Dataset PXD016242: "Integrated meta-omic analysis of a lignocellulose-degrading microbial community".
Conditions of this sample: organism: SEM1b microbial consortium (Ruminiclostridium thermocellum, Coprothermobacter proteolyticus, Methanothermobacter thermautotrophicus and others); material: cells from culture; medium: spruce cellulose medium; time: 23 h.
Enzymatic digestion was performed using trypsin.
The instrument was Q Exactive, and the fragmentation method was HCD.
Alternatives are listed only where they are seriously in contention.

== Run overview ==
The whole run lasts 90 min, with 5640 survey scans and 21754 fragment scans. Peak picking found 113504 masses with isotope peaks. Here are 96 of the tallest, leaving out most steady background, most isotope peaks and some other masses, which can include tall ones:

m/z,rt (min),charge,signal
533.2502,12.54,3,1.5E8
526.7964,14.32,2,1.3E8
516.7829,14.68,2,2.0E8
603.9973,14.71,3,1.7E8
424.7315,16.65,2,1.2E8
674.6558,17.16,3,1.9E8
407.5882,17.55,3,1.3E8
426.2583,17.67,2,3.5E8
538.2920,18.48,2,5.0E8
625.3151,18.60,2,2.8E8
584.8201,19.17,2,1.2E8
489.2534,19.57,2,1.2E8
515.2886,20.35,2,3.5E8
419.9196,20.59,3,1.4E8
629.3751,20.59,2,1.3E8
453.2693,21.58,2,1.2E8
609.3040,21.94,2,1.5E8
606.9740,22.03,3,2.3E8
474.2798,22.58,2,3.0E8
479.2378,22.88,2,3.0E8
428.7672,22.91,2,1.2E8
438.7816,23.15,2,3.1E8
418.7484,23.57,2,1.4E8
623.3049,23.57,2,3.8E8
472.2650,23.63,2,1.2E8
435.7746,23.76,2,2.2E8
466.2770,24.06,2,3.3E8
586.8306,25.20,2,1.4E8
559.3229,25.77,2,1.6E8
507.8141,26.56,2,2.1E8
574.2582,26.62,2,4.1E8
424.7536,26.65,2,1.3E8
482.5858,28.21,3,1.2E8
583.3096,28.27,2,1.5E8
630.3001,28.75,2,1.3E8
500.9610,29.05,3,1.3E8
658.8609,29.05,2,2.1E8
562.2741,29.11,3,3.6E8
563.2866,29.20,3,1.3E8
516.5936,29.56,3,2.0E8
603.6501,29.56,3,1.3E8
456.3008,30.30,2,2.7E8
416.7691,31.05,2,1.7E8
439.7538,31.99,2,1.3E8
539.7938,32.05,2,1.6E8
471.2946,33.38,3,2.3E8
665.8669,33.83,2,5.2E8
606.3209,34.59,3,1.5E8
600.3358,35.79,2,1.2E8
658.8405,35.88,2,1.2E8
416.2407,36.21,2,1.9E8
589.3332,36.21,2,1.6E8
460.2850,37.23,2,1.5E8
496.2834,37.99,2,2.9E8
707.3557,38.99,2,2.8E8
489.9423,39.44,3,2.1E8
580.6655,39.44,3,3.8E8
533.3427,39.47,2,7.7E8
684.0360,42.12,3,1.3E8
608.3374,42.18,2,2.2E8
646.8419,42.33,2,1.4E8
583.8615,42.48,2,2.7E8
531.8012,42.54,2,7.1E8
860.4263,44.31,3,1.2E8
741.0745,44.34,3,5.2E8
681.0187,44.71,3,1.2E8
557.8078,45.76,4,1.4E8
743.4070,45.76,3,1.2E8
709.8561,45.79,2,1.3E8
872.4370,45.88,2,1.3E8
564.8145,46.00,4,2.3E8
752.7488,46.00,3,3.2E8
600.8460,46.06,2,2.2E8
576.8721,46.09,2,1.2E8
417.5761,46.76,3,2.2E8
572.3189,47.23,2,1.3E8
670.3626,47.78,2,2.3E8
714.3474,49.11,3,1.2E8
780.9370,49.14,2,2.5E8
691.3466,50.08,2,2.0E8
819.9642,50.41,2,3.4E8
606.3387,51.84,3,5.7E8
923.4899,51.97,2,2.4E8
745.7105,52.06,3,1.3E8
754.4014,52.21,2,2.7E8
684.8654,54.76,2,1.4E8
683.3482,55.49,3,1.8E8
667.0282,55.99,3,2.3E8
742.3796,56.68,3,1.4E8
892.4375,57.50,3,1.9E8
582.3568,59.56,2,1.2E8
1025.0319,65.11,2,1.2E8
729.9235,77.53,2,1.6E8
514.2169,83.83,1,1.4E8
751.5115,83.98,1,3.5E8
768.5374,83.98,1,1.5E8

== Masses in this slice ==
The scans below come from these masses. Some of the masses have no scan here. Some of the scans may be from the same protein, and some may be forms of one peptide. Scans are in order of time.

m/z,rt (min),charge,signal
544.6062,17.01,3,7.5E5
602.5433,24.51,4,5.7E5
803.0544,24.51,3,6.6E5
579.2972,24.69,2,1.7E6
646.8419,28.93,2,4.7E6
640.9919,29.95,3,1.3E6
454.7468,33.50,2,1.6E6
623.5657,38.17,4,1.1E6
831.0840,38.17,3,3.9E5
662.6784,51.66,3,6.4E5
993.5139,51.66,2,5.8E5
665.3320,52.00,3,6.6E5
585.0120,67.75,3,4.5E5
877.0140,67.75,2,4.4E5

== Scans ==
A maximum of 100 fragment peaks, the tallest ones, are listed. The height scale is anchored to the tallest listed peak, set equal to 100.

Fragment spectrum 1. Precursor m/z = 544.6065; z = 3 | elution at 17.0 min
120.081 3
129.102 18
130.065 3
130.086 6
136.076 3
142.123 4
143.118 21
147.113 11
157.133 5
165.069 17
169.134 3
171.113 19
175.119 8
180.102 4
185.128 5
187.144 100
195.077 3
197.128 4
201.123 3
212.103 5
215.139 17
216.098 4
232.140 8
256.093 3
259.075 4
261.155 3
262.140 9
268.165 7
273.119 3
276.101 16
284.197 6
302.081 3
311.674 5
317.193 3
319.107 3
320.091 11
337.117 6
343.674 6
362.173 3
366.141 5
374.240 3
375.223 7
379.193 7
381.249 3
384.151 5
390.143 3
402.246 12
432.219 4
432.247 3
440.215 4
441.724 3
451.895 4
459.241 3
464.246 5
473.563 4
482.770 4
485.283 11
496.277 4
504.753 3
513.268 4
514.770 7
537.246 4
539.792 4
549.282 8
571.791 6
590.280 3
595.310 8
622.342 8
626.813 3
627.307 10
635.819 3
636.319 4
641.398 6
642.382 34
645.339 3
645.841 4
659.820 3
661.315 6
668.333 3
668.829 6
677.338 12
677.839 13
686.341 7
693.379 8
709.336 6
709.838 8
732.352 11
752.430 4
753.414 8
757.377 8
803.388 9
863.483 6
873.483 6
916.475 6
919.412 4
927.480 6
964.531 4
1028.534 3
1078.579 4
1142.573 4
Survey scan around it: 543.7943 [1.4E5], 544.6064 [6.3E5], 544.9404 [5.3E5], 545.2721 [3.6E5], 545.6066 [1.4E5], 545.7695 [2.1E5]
Peak annotations: 187.144 a2 | 215.139 b2 | 677.839 y13-CH4SO++ M+1 | 677.338 y13-CH4SO++ | 402.246 y4 | 485.283 y5-CH4SO | 627.307 y12-NH3++ | 693.379 y7-CH4SO | 757.377 y7 | 709.838 y13++ M+1 | 232.140 y2 | 549.282 y5 | 175.119 y1 | 622.342 y6-CH4SO | 379.193 y7++ | 686.341 y6 | 514.770 y10++ | 709.336 y13++ | 927.480 y9 | 343.674 y6++ | 571.791 y11++ | 863.483 y9-CH4SO | 311.674 y6-CH4SO++ | 464.246 y9++ | 1078.579 y11-CH4SO | 482.770 y10-CH4SO++ | 964.531 y10-CH4SO | 1142.573 y11 | 539.792 y11-CH4SO++ | 197.128 b2-H2O | 626.813 y12-H2O++ | 362.173 b3 | 273.119 internal NTG | 390.143 internal M(+15.99)QN | 1028.534 y10 | 432.247 y9-CH4SO++ | 635.819 y12++
Matches:
1) TIM(+15.99)QNTGLAHM(+15.99)GIGR - 0.99
From: Cell division protein FtsZ (ftsZ, A3DCK4, Acetivibrio thermocellus)

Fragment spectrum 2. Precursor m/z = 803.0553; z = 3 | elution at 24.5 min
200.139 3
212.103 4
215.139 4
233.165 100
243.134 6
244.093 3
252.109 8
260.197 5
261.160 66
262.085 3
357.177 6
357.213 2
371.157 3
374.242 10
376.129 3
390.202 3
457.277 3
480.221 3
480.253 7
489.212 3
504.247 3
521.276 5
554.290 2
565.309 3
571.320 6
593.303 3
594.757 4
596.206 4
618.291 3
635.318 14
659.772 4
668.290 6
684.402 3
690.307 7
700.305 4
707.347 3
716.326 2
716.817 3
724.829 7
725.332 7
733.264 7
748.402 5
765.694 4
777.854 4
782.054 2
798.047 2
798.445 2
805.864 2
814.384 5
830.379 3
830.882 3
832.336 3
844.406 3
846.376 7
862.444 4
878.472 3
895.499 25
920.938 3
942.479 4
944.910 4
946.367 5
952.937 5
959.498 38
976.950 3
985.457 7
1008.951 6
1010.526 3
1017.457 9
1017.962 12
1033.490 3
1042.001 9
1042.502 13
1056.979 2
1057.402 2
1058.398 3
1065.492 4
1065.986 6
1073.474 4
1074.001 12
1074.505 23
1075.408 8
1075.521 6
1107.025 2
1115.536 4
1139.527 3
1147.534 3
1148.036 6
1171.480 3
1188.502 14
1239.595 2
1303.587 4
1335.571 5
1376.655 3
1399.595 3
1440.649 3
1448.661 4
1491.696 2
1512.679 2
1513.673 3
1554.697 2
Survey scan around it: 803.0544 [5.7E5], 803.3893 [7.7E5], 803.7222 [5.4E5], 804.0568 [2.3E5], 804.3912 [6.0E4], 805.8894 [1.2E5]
Peak annotations: 233.165 a2 | 261.160 b2 | 959.498 y8 | 895.499 y8-CH4SO | 1074.505 y18++ M+1 | 635.318 y5 | 1042.502 y18-CH4SO++ M+1 | 1017.962 b17++ M+1 | 1074.001 y18++ | 374.242 b3 | 1042.001 y18-CH4SO++ | 1017.457 b17++ | 252.109 internal HN | 725.332 b12++ M+1 | 480.253 y8++ | 724.829 b12++ | 846.376 y14++ | 243.134 internal IE | 357.177 internal IEN | 571.320 y5-CH4SO | 1148.036 y19++ M+1 | 1008.951 b17-NH3++ | 521.276 y4 | 814.384 y14-CH4SO++ | 748.402 y6 | 952.937 y16++ | 260.197 y2 | 212.103 internal PN | 215.139 internal IE-CO | 1448.661 b12 | 700.305 internal PNINM(+15.99)N | 1115.536 y19-CH4SO++ | 862.444 y7 | 1303.587 y11 | 777.854 y13++ | 942.479 y8-NH3 | 830.882 b14++ M+1 | 457.277 y4-CH4SO | 684.402 y6-CH4SO | 1440.649 y12 | 618.291 y5-NH3 | 1147.534 y19++ | 920.938 y16-CH4SO++ | 262.085 internal NM(+15.99) | 376.129 internal NM(+15.99)N | 480.221 internal ENVH | 830.379 b14++ | 504.247 y4-NH3 | 1376.655 y12-CH4SO | 1010.526 y9-CH4SO | 244.093 internal EN | 390.202 internal FIE | 489.212 internal NINM(+15.99) | 1239.595 y11-CH4SO | 1554.697 y13 | 798.445 y7-CH4SO | 357.213 y3-NH3
Matches:
1) IFIENVHNHNDDPNINM(+15.99)NLK - 0.99
From: YvlB/LiaX N-terminal domain-containing protein (Cthe_2130, A3DHA6, Acetivibrio thermocellus)

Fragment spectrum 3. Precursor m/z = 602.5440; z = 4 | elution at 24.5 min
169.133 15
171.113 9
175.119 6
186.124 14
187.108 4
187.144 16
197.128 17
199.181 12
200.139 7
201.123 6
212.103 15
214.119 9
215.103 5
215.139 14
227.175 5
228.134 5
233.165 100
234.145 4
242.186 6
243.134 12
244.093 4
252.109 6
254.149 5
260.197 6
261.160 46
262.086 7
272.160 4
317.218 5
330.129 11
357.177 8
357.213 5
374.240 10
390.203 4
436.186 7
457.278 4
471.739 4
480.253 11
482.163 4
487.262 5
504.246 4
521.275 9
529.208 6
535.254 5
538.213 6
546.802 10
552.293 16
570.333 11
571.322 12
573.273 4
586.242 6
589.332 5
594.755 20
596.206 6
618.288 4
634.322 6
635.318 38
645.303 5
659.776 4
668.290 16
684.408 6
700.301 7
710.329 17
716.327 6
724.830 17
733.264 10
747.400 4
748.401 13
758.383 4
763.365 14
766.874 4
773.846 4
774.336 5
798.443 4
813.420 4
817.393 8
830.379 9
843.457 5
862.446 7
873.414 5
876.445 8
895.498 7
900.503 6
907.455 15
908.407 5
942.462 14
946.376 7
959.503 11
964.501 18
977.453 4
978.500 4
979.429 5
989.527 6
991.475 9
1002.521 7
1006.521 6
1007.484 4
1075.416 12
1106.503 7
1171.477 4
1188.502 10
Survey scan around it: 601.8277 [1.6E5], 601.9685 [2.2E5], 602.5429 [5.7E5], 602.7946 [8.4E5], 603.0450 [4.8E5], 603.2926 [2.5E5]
Same neutral mass as scan 2, at another charge and at about the same time. Shared peaks include that scan's b14++, y2, y4, y5, y6, y7, y8 and y8++.
Peak annotations: 233.165 a2 | 261.160 b2 | 635.318 y5 | 724.830 b12++ | 942.462 y8-NH3 | 748.401 y6 | 571.322 y5-CH4SO | 480.253 y8++ | 959.503 y8 | 374.240 b3 | 521.275 y4 | 830.379 b14++ | 357.177 internal IEN | 895.498 y8-CH4SO | 862.446 y7 | 684.408 y6-CH4SO | 260.197 y2 | 242.186 y2-H2O | 357.213 y3-NH3 | 471.739 y8-NH3++ | 457.278 y4-CH4SO | 618.288 y5-NH3 | 798.443 y7-CH4SO | 504.246 y4-NH3 | 390.203 internal FIE | 482.163 internal HNDD
Matches:
1) IFIENVHNHNDDPNINM(+15.99)NLK - 0.90
From: YvlB/LiaX N-terminal domain-containing protein (Cthe_2130, A3DHA6, Acetivibrio thermocellus)

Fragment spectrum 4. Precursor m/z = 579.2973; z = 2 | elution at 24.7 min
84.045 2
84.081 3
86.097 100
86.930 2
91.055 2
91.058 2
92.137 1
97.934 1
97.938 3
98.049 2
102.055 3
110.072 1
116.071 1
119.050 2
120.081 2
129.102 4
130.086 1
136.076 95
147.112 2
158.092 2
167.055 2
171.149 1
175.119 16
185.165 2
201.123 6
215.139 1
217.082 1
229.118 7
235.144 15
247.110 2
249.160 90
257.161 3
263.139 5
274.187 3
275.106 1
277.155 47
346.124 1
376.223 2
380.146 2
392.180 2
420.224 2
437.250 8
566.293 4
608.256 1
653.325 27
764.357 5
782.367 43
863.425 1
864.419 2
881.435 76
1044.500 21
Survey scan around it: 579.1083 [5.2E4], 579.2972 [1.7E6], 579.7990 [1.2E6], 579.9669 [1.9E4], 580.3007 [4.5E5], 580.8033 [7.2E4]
Peak annotations: 86.097 imm. L/I | 136.076 imm. Y | 249.160 a2 | 881.435 y7 | 277.155 b2 | 782.367 y6 | 653.325 y5 | 1044.500 y8 | 175.119 y1 | 235.144 internal YV-CO | 437.250 y3 | 229.118 internal VE | 201.123 internal VE-CO | 263.139 internal YV | 764.357 y6-H2O | 566.293 y4 | 257.161 y2-NH3 | 102.055 imm. E | 274.187 y2 | 376.223 b3 | 158.092 y1-NH3 | 392.180 internal YVE | 420.224 y3-NH3 | 84.045 imm. E-H2O | 380.146 internal SEY | 217.082 internal ES | 863.425 y7-H2O | 346.124 internal ESE
Matches:
1) IYVESEYVR - 0.99
From: Branched-chain-amino-acid aminotransferase (Cthe_0856, A3DDR1, Acetivibrio thermocellus)

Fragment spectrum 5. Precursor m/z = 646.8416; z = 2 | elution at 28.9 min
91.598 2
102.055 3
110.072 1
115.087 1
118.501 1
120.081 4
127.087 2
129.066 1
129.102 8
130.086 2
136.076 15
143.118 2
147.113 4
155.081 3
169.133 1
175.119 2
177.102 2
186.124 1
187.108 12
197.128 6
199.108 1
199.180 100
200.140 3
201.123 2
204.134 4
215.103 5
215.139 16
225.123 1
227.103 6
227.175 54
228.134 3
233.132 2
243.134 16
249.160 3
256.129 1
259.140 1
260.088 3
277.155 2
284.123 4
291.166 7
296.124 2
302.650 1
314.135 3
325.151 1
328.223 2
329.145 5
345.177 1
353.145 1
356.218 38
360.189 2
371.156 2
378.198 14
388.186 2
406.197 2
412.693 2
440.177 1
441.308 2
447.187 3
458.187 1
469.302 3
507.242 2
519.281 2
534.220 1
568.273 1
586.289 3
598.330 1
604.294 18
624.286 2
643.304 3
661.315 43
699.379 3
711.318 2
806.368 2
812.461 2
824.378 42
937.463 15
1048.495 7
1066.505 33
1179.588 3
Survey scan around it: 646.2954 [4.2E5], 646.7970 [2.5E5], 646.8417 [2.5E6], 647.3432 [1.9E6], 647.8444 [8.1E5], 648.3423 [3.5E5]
Peak annotations: no assignments
Matches: no peptide assigned

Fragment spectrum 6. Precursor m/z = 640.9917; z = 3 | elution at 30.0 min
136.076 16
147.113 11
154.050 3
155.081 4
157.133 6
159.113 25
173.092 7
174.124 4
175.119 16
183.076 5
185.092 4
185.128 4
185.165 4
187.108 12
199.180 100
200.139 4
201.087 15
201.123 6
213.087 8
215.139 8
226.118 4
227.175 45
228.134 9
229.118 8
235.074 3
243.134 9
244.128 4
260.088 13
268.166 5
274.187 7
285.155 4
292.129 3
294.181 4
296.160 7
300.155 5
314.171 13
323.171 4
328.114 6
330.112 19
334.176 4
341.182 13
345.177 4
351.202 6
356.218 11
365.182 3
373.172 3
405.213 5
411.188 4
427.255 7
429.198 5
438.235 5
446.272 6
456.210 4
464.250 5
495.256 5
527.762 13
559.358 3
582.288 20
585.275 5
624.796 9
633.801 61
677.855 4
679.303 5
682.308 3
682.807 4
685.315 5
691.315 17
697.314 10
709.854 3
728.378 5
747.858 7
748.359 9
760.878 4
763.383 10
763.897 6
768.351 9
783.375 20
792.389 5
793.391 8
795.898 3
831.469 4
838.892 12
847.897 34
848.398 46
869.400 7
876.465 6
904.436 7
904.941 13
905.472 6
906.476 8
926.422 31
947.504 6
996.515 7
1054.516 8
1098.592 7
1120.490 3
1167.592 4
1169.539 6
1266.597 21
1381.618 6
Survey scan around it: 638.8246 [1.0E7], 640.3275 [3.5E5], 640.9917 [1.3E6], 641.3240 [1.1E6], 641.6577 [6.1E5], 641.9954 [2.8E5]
Peak annotations: 199.180 a2 | 633.801 y13++ | 848.398 y17++ M+1 | 227.175 b2 | 847.897 y17++ | 926.422 y10 | 1266.597 y13 | 582.288 y6 | 783.375 y16++ | 691.315 y14++ | 201.087 internal EA | 260.088 internal DSG | 314.171 internal LEA | 527.762 y11++ | 904.941 y18++ M+1 | 341.182 internal PDK | 838.892 y17-H2O++ | 147.113 y1 | 356.218 b3 | 697.314 y7 | 243.134 internal LE | 624.796 y13-H2O++ | 768.351 y8 | 748.359 y15++ M+1 | 1054.516 y11 | 215.139 internal LE-CO | 229.118 internal ID | 213.087 internal DP | 904.436 y18++ | 869.400 y9 | 747.858 y15++ | 427.255 b4 | 173.092 internal TA | 296.160 internal LEA-H2O | 328.114 internal DPD | 351.202 y3 | 157.133 internal AI-CO | 1169.539 y12 | 1381.618 y14 | 201.123 internal ID-CO | 679.303 y7-H2O | 183.076 internal EA-H2O | 429.198 internal EAID | 585.275 y12++ | 300.155 internal AID | 495.256 y5 | 438.235 y4 | 155.081 internal TA-H2O | 185.092 internal DP-CO | 456.210 internal DPDK | 244.128 internal DK | 682.807 y14-NH3++ | 334.176 y3-NH3 | 185.128 internal AI | 294.181 y2 | 682.308 y14-H2O++ | 292.129 internal SGF
Matches:
1) LLEAIDPDKGTADSGSGFK - 0.99
From: YvlB/LiaX N-terminal domain-containing protein (Cthe_2130, A3DHA6, Acetivibrio thermocellus)

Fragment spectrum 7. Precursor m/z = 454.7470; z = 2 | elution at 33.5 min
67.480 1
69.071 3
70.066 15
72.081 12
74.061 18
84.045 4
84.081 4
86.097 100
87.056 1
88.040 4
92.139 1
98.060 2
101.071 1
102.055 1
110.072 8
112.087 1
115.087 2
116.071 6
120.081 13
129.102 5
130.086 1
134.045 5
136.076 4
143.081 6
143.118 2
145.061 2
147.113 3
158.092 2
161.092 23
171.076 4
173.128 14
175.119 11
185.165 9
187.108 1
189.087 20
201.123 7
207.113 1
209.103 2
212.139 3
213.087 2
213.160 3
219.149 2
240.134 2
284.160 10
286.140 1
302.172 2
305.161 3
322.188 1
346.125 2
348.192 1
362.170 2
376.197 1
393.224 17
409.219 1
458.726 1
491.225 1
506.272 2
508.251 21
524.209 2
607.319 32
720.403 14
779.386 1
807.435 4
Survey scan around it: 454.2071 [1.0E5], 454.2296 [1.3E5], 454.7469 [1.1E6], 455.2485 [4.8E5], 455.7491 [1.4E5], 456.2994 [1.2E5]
Peak annotations: 86.097 imm. L/I | 607.319 y5 | 161.092 a2 | 508.251 y4 | 189.087 b2 | 74.061 a1 | 393.224 y3 | 173.128 internal SI-CO | 720.403 y6 | 120.081 imm. F | 72.081 imm. V | 175.119 y1 | 284.160 b3-H2O | 185.165 internal IV-CO | 201.123 internal SI | 171.076 b2-H2O | 88.040 imm. D | 807.435 y7 | 213.160 internal IV | 305.161 y2-NH3 | 158.092 y1-NH3 | 302.172 b3 | 286.140 internal VDA | 376.197 y3-NH3 | 322.188 y2 | 491.225 y4-NH3 | 112.087 imm. R-NH3
Matches:
1) TSIVDAFR - 0.99
From: Cell division protein FtsZ (ftsZ, A3DCK4, Acetivibrio thermocellus)
Apparently also in the isolation window: AHEDAIFLHC(+57.02)LPAYR (4+), giving 209.103 b2 | 409.219 y3 | 506.272 y4 | 524.209 b5 | 779.386 y6

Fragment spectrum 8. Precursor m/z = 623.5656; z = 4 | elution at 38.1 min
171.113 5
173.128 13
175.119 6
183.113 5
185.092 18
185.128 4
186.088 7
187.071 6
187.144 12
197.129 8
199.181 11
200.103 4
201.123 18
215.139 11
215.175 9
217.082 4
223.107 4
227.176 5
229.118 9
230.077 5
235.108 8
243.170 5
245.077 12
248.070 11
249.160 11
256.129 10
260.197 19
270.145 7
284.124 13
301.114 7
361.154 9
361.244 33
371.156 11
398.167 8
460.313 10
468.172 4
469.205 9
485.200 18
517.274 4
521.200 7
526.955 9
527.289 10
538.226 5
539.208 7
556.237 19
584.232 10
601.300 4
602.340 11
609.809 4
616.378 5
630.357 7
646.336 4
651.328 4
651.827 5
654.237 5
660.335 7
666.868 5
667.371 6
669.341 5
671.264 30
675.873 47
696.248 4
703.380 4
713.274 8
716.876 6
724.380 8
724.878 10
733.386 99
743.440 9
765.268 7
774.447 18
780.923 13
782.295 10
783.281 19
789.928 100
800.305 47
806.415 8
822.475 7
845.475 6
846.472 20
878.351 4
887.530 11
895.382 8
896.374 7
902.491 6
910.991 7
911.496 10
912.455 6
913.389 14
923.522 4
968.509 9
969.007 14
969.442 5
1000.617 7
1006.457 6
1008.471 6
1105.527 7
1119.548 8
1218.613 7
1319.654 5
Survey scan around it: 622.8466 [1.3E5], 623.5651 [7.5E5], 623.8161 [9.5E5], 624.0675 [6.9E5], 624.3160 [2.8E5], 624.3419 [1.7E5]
Peak annotations: 789.928 y13++ | 733.386 y12++ | 800.305 b8 | 675.873 y11++ | 361.244 y3 | 671.264 b7 | 846.472 y14++ | 260.197 y2 | 556.237 b6 | 783.281 b8-NH3 | 485.200 b5 | 201.123 internal VT | 185.092 b2 | 969.007 y16++ M+1 | 913.389 b9 | 284.124 internal PAD | 173.128 internal VT-CO | 780.923 y13-H2O++ | 245.077 internal DE | 187.144 internal TL-CO | 215.139 internal TL | 371.156 b4 | 602.340 y10++ | 199.181 internal IL-CO | 584.232 internal PADNAD | 911.496 y15++ M+1 | 724.878 y12-NH3++ | 782.295 b8-H2O | 256.129 b3 | 527.289 y13+++ M+1 | 460.313 y4 | 469.205 internal PADNA | 526.955 y13+++ | 229.118 internal LD | 968.509 y16++ | 398.167 internal PADN | 197.129 internal TL-H2O | 235.108 internal FS | 724.380 y12-H2O++ | 910.991 y15++ | 539.208 b6-NH3 | 186.088 internal NA | 301.114 internal ADN | 187.071 internal AD | 667.371 y11-H2O++ M+1 | 1008.471 b10-H2O | 666.868 y11-H2O++ | 243.170 y2-NH3 | 230.077 internal DN | 183.113 internal VT-H2O | 538.226 b6-H2O | 654.237 b7-NH3 | 227.176 internal IL | 468.172 b5-NH3 | 217.082 internal DE-CO
Matches:
1) SPADNADEILDFSREENKVTLK - 0.95
From: YvlB/LiaX N-terminal domain-containing protein (Cthe_2130, A3DHA6, Acetivibrio thermocellus)

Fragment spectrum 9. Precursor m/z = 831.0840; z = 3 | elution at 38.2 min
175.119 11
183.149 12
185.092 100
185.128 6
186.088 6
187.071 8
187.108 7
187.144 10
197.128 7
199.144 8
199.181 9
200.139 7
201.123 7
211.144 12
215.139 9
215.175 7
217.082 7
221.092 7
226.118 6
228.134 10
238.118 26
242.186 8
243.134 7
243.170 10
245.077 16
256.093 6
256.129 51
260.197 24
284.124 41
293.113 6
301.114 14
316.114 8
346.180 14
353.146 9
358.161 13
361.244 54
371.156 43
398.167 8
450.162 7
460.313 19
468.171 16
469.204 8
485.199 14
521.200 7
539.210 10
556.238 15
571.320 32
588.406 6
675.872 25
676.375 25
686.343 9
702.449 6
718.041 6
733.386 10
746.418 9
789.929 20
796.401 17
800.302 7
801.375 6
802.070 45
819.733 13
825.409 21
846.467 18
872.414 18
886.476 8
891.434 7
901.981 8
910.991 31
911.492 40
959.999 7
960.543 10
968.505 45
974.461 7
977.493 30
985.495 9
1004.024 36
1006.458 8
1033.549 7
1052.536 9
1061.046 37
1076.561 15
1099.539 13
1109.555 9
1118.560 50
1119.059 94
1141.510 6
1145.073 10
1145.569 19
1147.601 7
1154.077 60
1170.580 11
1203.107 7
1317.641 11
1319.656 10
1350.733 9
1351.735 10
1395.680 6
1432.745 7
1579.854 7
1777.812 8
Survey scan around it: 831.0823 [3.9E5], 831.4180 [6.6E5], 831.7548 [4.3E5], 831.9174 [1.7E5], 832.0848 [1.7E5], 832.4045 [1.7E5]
Same neutral mass as scan 8, in a different charge state and at about the same time. Shared peaks include scan 8's y3, y4, y11++, y12++, y13++, y14++, y15++ and y16++.
Peak annotations: 185.092 b2 | 1119.059 y19++ M+1 | 1154.077 y20++ | 361.244 y3 | 256.129 b3 | 1118.560 y19++ | 968.505 y16++ | 802.070 y21+++ | 371.156 b4 | 284.124 internal PAD | 911.492 y15++ M+1 | 1061.046 y18++ | 1004.024 y17++ | 910.991 y15++ | 238.118 b3-H2O | 676.375 y11++ M+1 | 675.872 y11++ | 260.197 y2 | 825.409 prec-NH3+++ | 789.929 y13++ | 1145.569 y20-NH3++ | 460.313 y4 | 846.467 y14++ | 245.077 internal DE | 468.171 b5-NH3 | 556.238 b6 | 485.199 b5 | 301.114 internal ADN | 358.161 internal DEI | 960.543 y8 | 228.134 a3 | 1145.073 y20-H2O++ | 187.144 internal TL-CO | 733.386 y12++ | 1351.735 y11 M+1 | 243.170 y2-NH3 | 539.210 b6-NH3 | 1350.733 y11 | 353.146 b4-H2O | 1052.536 y18-NH3++ | 1109.555 y19-H2O++ | 215.139 internal TL | 316.114 internal ADE | 187.071 internal AD | 901.981 y15-H2O++ | 242.186 y2-H2O | 398.167 internal PADN | 469.204 internal PADNA | 800.302 b8 | 201.123 internal VT | 197.128 internal TL-H2O | 243.134 internal EI | 959.999 y16-NH3++ | 217.082 internal DE-CO | 702.449 y6 | 1141.510 b11 | 588.406 y5 | 186.088 internal NA
Matches:
1) SPADNADEILDFSREENKVTLK - 0.99
From: YvlB/LiaX N-terminal domain-containing protein (Cthe_2130, A3DHA6, Acetivibrio thermocellus)

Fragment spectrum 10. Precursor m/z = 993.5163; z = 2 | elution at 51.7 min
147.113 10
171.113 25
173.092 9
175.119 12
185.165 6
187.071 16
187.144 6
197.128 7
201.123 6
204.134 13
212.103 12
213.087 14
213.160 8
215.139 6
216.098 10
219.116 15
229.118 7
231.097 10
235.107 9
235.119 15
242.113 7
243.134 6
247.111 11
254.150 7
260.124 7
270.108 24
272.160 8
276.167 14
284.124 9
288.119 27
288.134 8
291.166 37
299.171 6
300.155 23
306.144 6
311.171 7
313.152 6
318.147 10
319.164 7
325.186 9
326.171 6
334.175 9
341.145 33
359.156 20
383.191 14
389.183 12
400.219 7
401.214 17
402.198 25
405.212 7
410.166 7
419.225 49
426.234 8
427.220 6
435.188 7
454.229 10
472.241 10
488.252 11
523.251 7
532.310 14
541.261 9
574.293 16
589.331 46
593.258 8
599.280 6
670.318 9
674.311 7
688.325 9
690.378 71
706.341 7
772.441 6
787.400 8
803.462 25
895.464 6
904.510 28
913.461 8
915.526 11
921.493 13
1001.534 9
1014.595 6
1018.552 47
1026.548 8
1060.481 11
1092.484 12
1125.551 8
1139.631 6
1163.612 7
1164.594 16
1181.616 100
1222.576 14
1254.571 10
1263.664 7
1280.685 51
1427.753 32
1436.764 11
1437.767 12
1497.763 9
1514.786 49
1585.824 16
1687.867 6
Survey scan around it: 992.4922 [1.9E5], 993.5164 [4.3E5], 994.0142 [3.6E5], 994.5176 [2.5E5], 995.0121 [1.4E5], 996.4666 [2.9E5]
Peak annotations: 1181.616 y11 | 690.378 y7 | 1280.685 y12 | 419.225 y4 | 1514.786 y14 | 1018.552 y10 | 589.331 y6 | 291.166 y3 | 1427.753 y13 | 904.510 y9 | 288.119 internal GET | 402.198 y4-NH3 | 803.462 y8 | 171.113 b2 | 270.108 internal GET-H2O | 300.155 b3 | 359.156 internal GETA | 401.214 y4-H2O | 1585.824 y15 | 187.071 internal GE | 1164.594 y11-NH3 | 383.191 b4-H2O | 213.087 internal ET-H2O | 532.310 y5 | 204.134 y2 | 231.097 internal ET | 216.098 internal NT | 147.113 y1 | 454.229 b5-H2O | 472.241 b5 | 334.175 internal SFV | 173.092 internal TA | 1497.763 y14-NH3 | 688.325 b7-H2O | 1001.534 y10-NH3 | 235.107 internal SF | 541.261 b6-H2O | 272.160 a3 | 787.400 b8-H2O | 288.134 internal ASF-H2O | 260.124 internal TAS | 1163.612 y11-H2O | 400.219 internal TGIQ | 405.212 internal ASFV | 1263.664 y12-NH3 | 197.128 internal TI-H2O | 242.113 internal TAS-H2O | 706.341 b7 | 215.139 internal TI | 306.144 internal ASF | 187.144 internal TI-CO | 299.171 internal GIQ
Matches:
1) IGETASFVYNTITGIQSGK - 0.99
From: Branched-chain-amino-acid aminotransferase (Cthe_0856, A3DDR1, Acetivibrio thermocellus)

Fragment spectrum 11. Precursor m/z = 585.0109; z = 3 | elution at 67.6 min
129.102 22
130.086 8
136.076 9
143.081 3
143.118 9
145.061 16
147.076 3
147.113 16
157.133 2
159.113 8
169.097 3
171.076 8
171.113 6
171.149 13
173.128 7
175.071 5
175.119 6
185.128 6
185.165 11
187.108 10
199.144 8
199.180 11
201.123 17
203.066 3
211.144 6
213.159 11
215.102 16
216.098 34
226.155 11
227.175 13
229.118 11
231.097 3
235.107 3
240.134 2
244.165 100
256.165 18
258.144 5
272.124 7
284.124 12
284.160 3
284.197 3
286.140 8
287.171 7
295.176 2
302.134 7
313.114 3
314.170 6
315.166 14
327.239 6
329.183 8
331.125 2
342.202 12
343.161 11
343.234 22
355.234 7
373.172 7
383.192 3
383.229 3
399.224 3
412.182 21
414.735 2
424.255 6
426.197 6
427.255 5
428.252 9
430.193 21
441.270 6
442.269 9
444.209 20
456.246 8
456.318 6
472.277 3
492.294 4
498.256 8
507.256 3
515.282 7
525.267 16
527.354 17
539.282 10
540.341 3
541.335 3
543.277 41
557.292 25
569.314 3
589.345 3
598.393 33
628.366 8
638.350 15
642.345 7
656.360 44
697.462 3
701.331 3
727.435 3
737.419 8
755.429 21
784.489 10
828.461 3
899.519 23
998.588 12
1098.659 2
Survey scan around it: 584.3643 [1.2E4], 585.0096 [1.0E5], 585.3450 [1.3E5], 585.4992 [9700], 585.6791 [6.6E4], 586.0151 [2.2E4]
Peak annotations: 244.165 y2 | 656.360 b7 | 543.277 b6 | 216.098 b3 | 598.393 y6 | 899.519 y9 | 343.234 y3 | 129.102 y1-H2O | 430.193 b5 | 412.182 b5-H2O | 755.429 b8 | 256.165 internal AAL | 527.354 y5 | 201.123 internal DI-CO | 145.061 b2 | 525.267 b6-H2O | 147.113 y1 | 215.102 internal VD | 638.350 b7-H2O | 315.166 b4 | 227.175 internal II | 171.149 internal VV-CO | 998.588 y10 | 342.202 internal DII | 284.124 internal VDS-H2O | 199.180 internal II-CO | 213.159 internal IV | 343.161 internal GAVD | 229.118 internal DI | 185.165 internal IV-CO | 226.155 y2-H2O | 784.489 y8 | 187.108 internal SV | 143.118 internal AV-CO | 329.183 internal SVAA | 628.366 a7 | 199.144 internal VV | 737.419 b8-H2O | 159.113 internal SV-CO | 286.140 internal AVD | 130.086 y1-NH3 | 287.171 a4 | 355.234 internal VAAL | 302.134 internal VDS | 515.282 a6 | 373.172 internal DSVA | 441.270 internal VDII | 171.113 internal AV | 185.128 internal AL | 314.170 internal VVD | 456.318 y4 | 175.071 internal DS-CO | 258.144 internal SVA | 427.255 internal IVVD | 203.066 internal DS | 143.081 internal AA | 169.097 internal SV-H2O | 399.224 internal AVDI | 727.435 a8 | 697.462 y7 | 284.197 internal ALV | 157.133 internal AL-CO | 240.134 internal SVA-H2O
Matches:
1) SGAVDIIVVDSVAALVPK - 0.99
From: Protein RecA (recA, A0A1H2YAW7, Tepidimicrobium xylanilyticum)

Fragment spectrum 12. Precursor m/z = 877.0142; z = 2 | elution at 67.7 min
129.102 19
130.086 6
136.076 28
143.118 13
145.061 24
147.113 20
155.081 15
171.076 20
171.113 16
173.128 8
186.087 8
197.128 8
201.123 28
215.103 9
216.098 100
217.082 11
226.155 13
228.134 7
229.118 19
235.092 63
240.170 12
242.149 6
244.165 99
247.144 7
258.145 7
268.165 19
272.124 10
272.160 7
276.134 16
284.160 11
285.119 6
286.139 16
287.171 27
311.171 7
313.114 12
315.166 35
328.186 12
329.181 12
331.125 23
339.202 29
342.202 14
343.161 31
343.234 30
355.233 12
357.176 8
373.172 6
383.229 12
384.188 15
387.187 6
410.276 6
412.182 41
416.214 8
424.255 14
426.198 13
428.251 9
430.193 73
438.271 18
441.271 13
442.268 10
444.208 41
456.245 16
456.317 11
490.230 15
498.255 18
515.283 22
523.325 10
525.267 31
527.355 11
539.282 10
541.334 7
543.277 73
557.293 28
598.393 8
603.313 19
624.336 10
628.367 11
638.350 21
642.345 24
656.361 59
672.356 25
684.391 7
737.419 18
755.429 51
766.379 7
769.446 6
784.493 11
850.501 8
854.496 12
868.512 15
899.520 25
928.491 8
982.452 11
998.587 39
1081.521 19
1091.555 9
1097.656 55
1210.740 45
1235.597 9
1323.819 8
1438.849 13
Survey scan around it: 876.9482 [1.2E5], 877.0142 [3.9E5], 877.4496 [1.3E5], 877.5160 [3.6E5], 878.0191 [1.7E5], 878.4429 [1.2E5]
The same neutral mass as scan 11, in a different charge state and at about the same time. Shared peaks include that scan's y2, y3, y4, y5, y6, y8, y9 and y10.
Peak annotations: 216.098 b3 | 244.165 y2 | 430.193 b5 | 543.277 b6 | 656.361 b7 | 1097.656 y11 | 755.429 b8 | 1210.740 y12 | 412.182 b5-H2O | 998.587 y10 | 315.166 b4 | 525.267 b6-H2O | 343.161 internal GAVD | 343.234 y3 | 201.123 internal DI-CO | 287.171 a4 | 899.520 y9 | 145.061 b2 | 515.283 a6 | 638.350 b7-H2O | 147.113 y1 | 129.102 y1-H2O | 229.118 internal DI | 737.419 b8-H2O | 171.113 internal AV | 286.139 internal AVD | 342.202 internal DII | 1438.849 y14 | 143.118 internal AV-CO | 441.271 internal VDII | 226.155 y2-H2O | 329.181 internal SVAA | 854.496 b9 | 355.233 internal VAAL | 328.186 internal VDI | 628.367 a7 | 456.317 y4 | 527.355 y5 | 784.493 y8 | 215.103 internal VD | 598.393 y6 | 197.128 internal VP | 1323.819 y13 | 228.134 internal GAV | 258.145 internal SVA | 373.172 internal DSVA | 242.149 internal VAA | 130.086 y1-NH3
Matches:
1) SGAVDIIVVDSVAALVPK - 0.99
From: Protein RecA (recA, A0A1H2YAW7, Tepidimicrobium xylanilyticum)

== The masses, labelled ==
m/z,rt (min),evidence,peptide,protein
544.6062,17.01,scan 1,TIM(+15.99)QNTGLAHM(+15.99)GIGR,ftsZ
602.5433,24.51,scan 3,IFIENVHNHNDDPNINM(+15.99)NLK,YvlB/LiaX N-terminal domain-containing protein (A3DHA6)
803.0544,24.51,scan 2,IFIENVHNHNDDPNINM(+15.99)NLK,YvlB/LiaX N-terminal domain-containing protein (A3DHA6)
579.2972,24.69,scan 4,IYVESEYVR,Branched-chain-amino-acid aminotransferase (A3DDR1)
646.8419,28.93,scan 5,unknown,-
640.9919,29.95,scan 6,LLEAIDPDKGTADSGSGFK,YvlB/LiaX N-terminal domain-containing protein (A3DHA6)
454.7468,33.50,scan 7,TSIVDAFR,ftsZ
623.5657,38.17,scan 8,SPADNADEILDFSREENKVTLK,YvlB/LiaX N-terminal domain-containing protein (A3DHA6)
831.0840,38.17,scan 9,SPADNADEILDFSREENKVTLK,YvlB/LiaX N-terminal domain-containing protein (A3DHA6)
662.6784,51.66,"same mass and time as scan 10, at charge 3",IGETASFVYNTITGIQSGK,Branched-chain-amino-acid aminotransferase (A3DDR1)
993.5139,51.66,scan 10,IGETASFVYNTITGIQSGK,Branched-chain-amino-acid aminotransferase (A3DDR1)
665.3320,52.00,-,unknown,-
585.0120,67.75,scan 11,SGAVDIIVVDSVAALVPK,recA
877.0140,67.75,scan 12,SGAVDIIVVDSVAALVPK,recA

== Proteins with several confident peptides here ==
- Scans 1 and 7: 2 peptides of Cell division protein FtsZ (ftsZ, A3DCK4, Acetivibrio thermocellus). These scans cover residues 189-196 and 228-242 of its 376 residues.
- Scans 2, 3, 6, 8 and 9: 3 peptides of YvlB/LiaX N-terminal domain-containing protein (Cthe_2130, A3DHA6, Acetivibrio thermocellus). These scans cover residues 57-75, 203-224 and 332-351 of its 430 residues.
- Scans 4 and 10: 2 peptides of Branched-chain-amino-acid aminotransferase (Cthe_0856, A3DDR1, Acetivibrio thermocellus). These scans cover residues 178-186 and 326-344 of its 356 residues.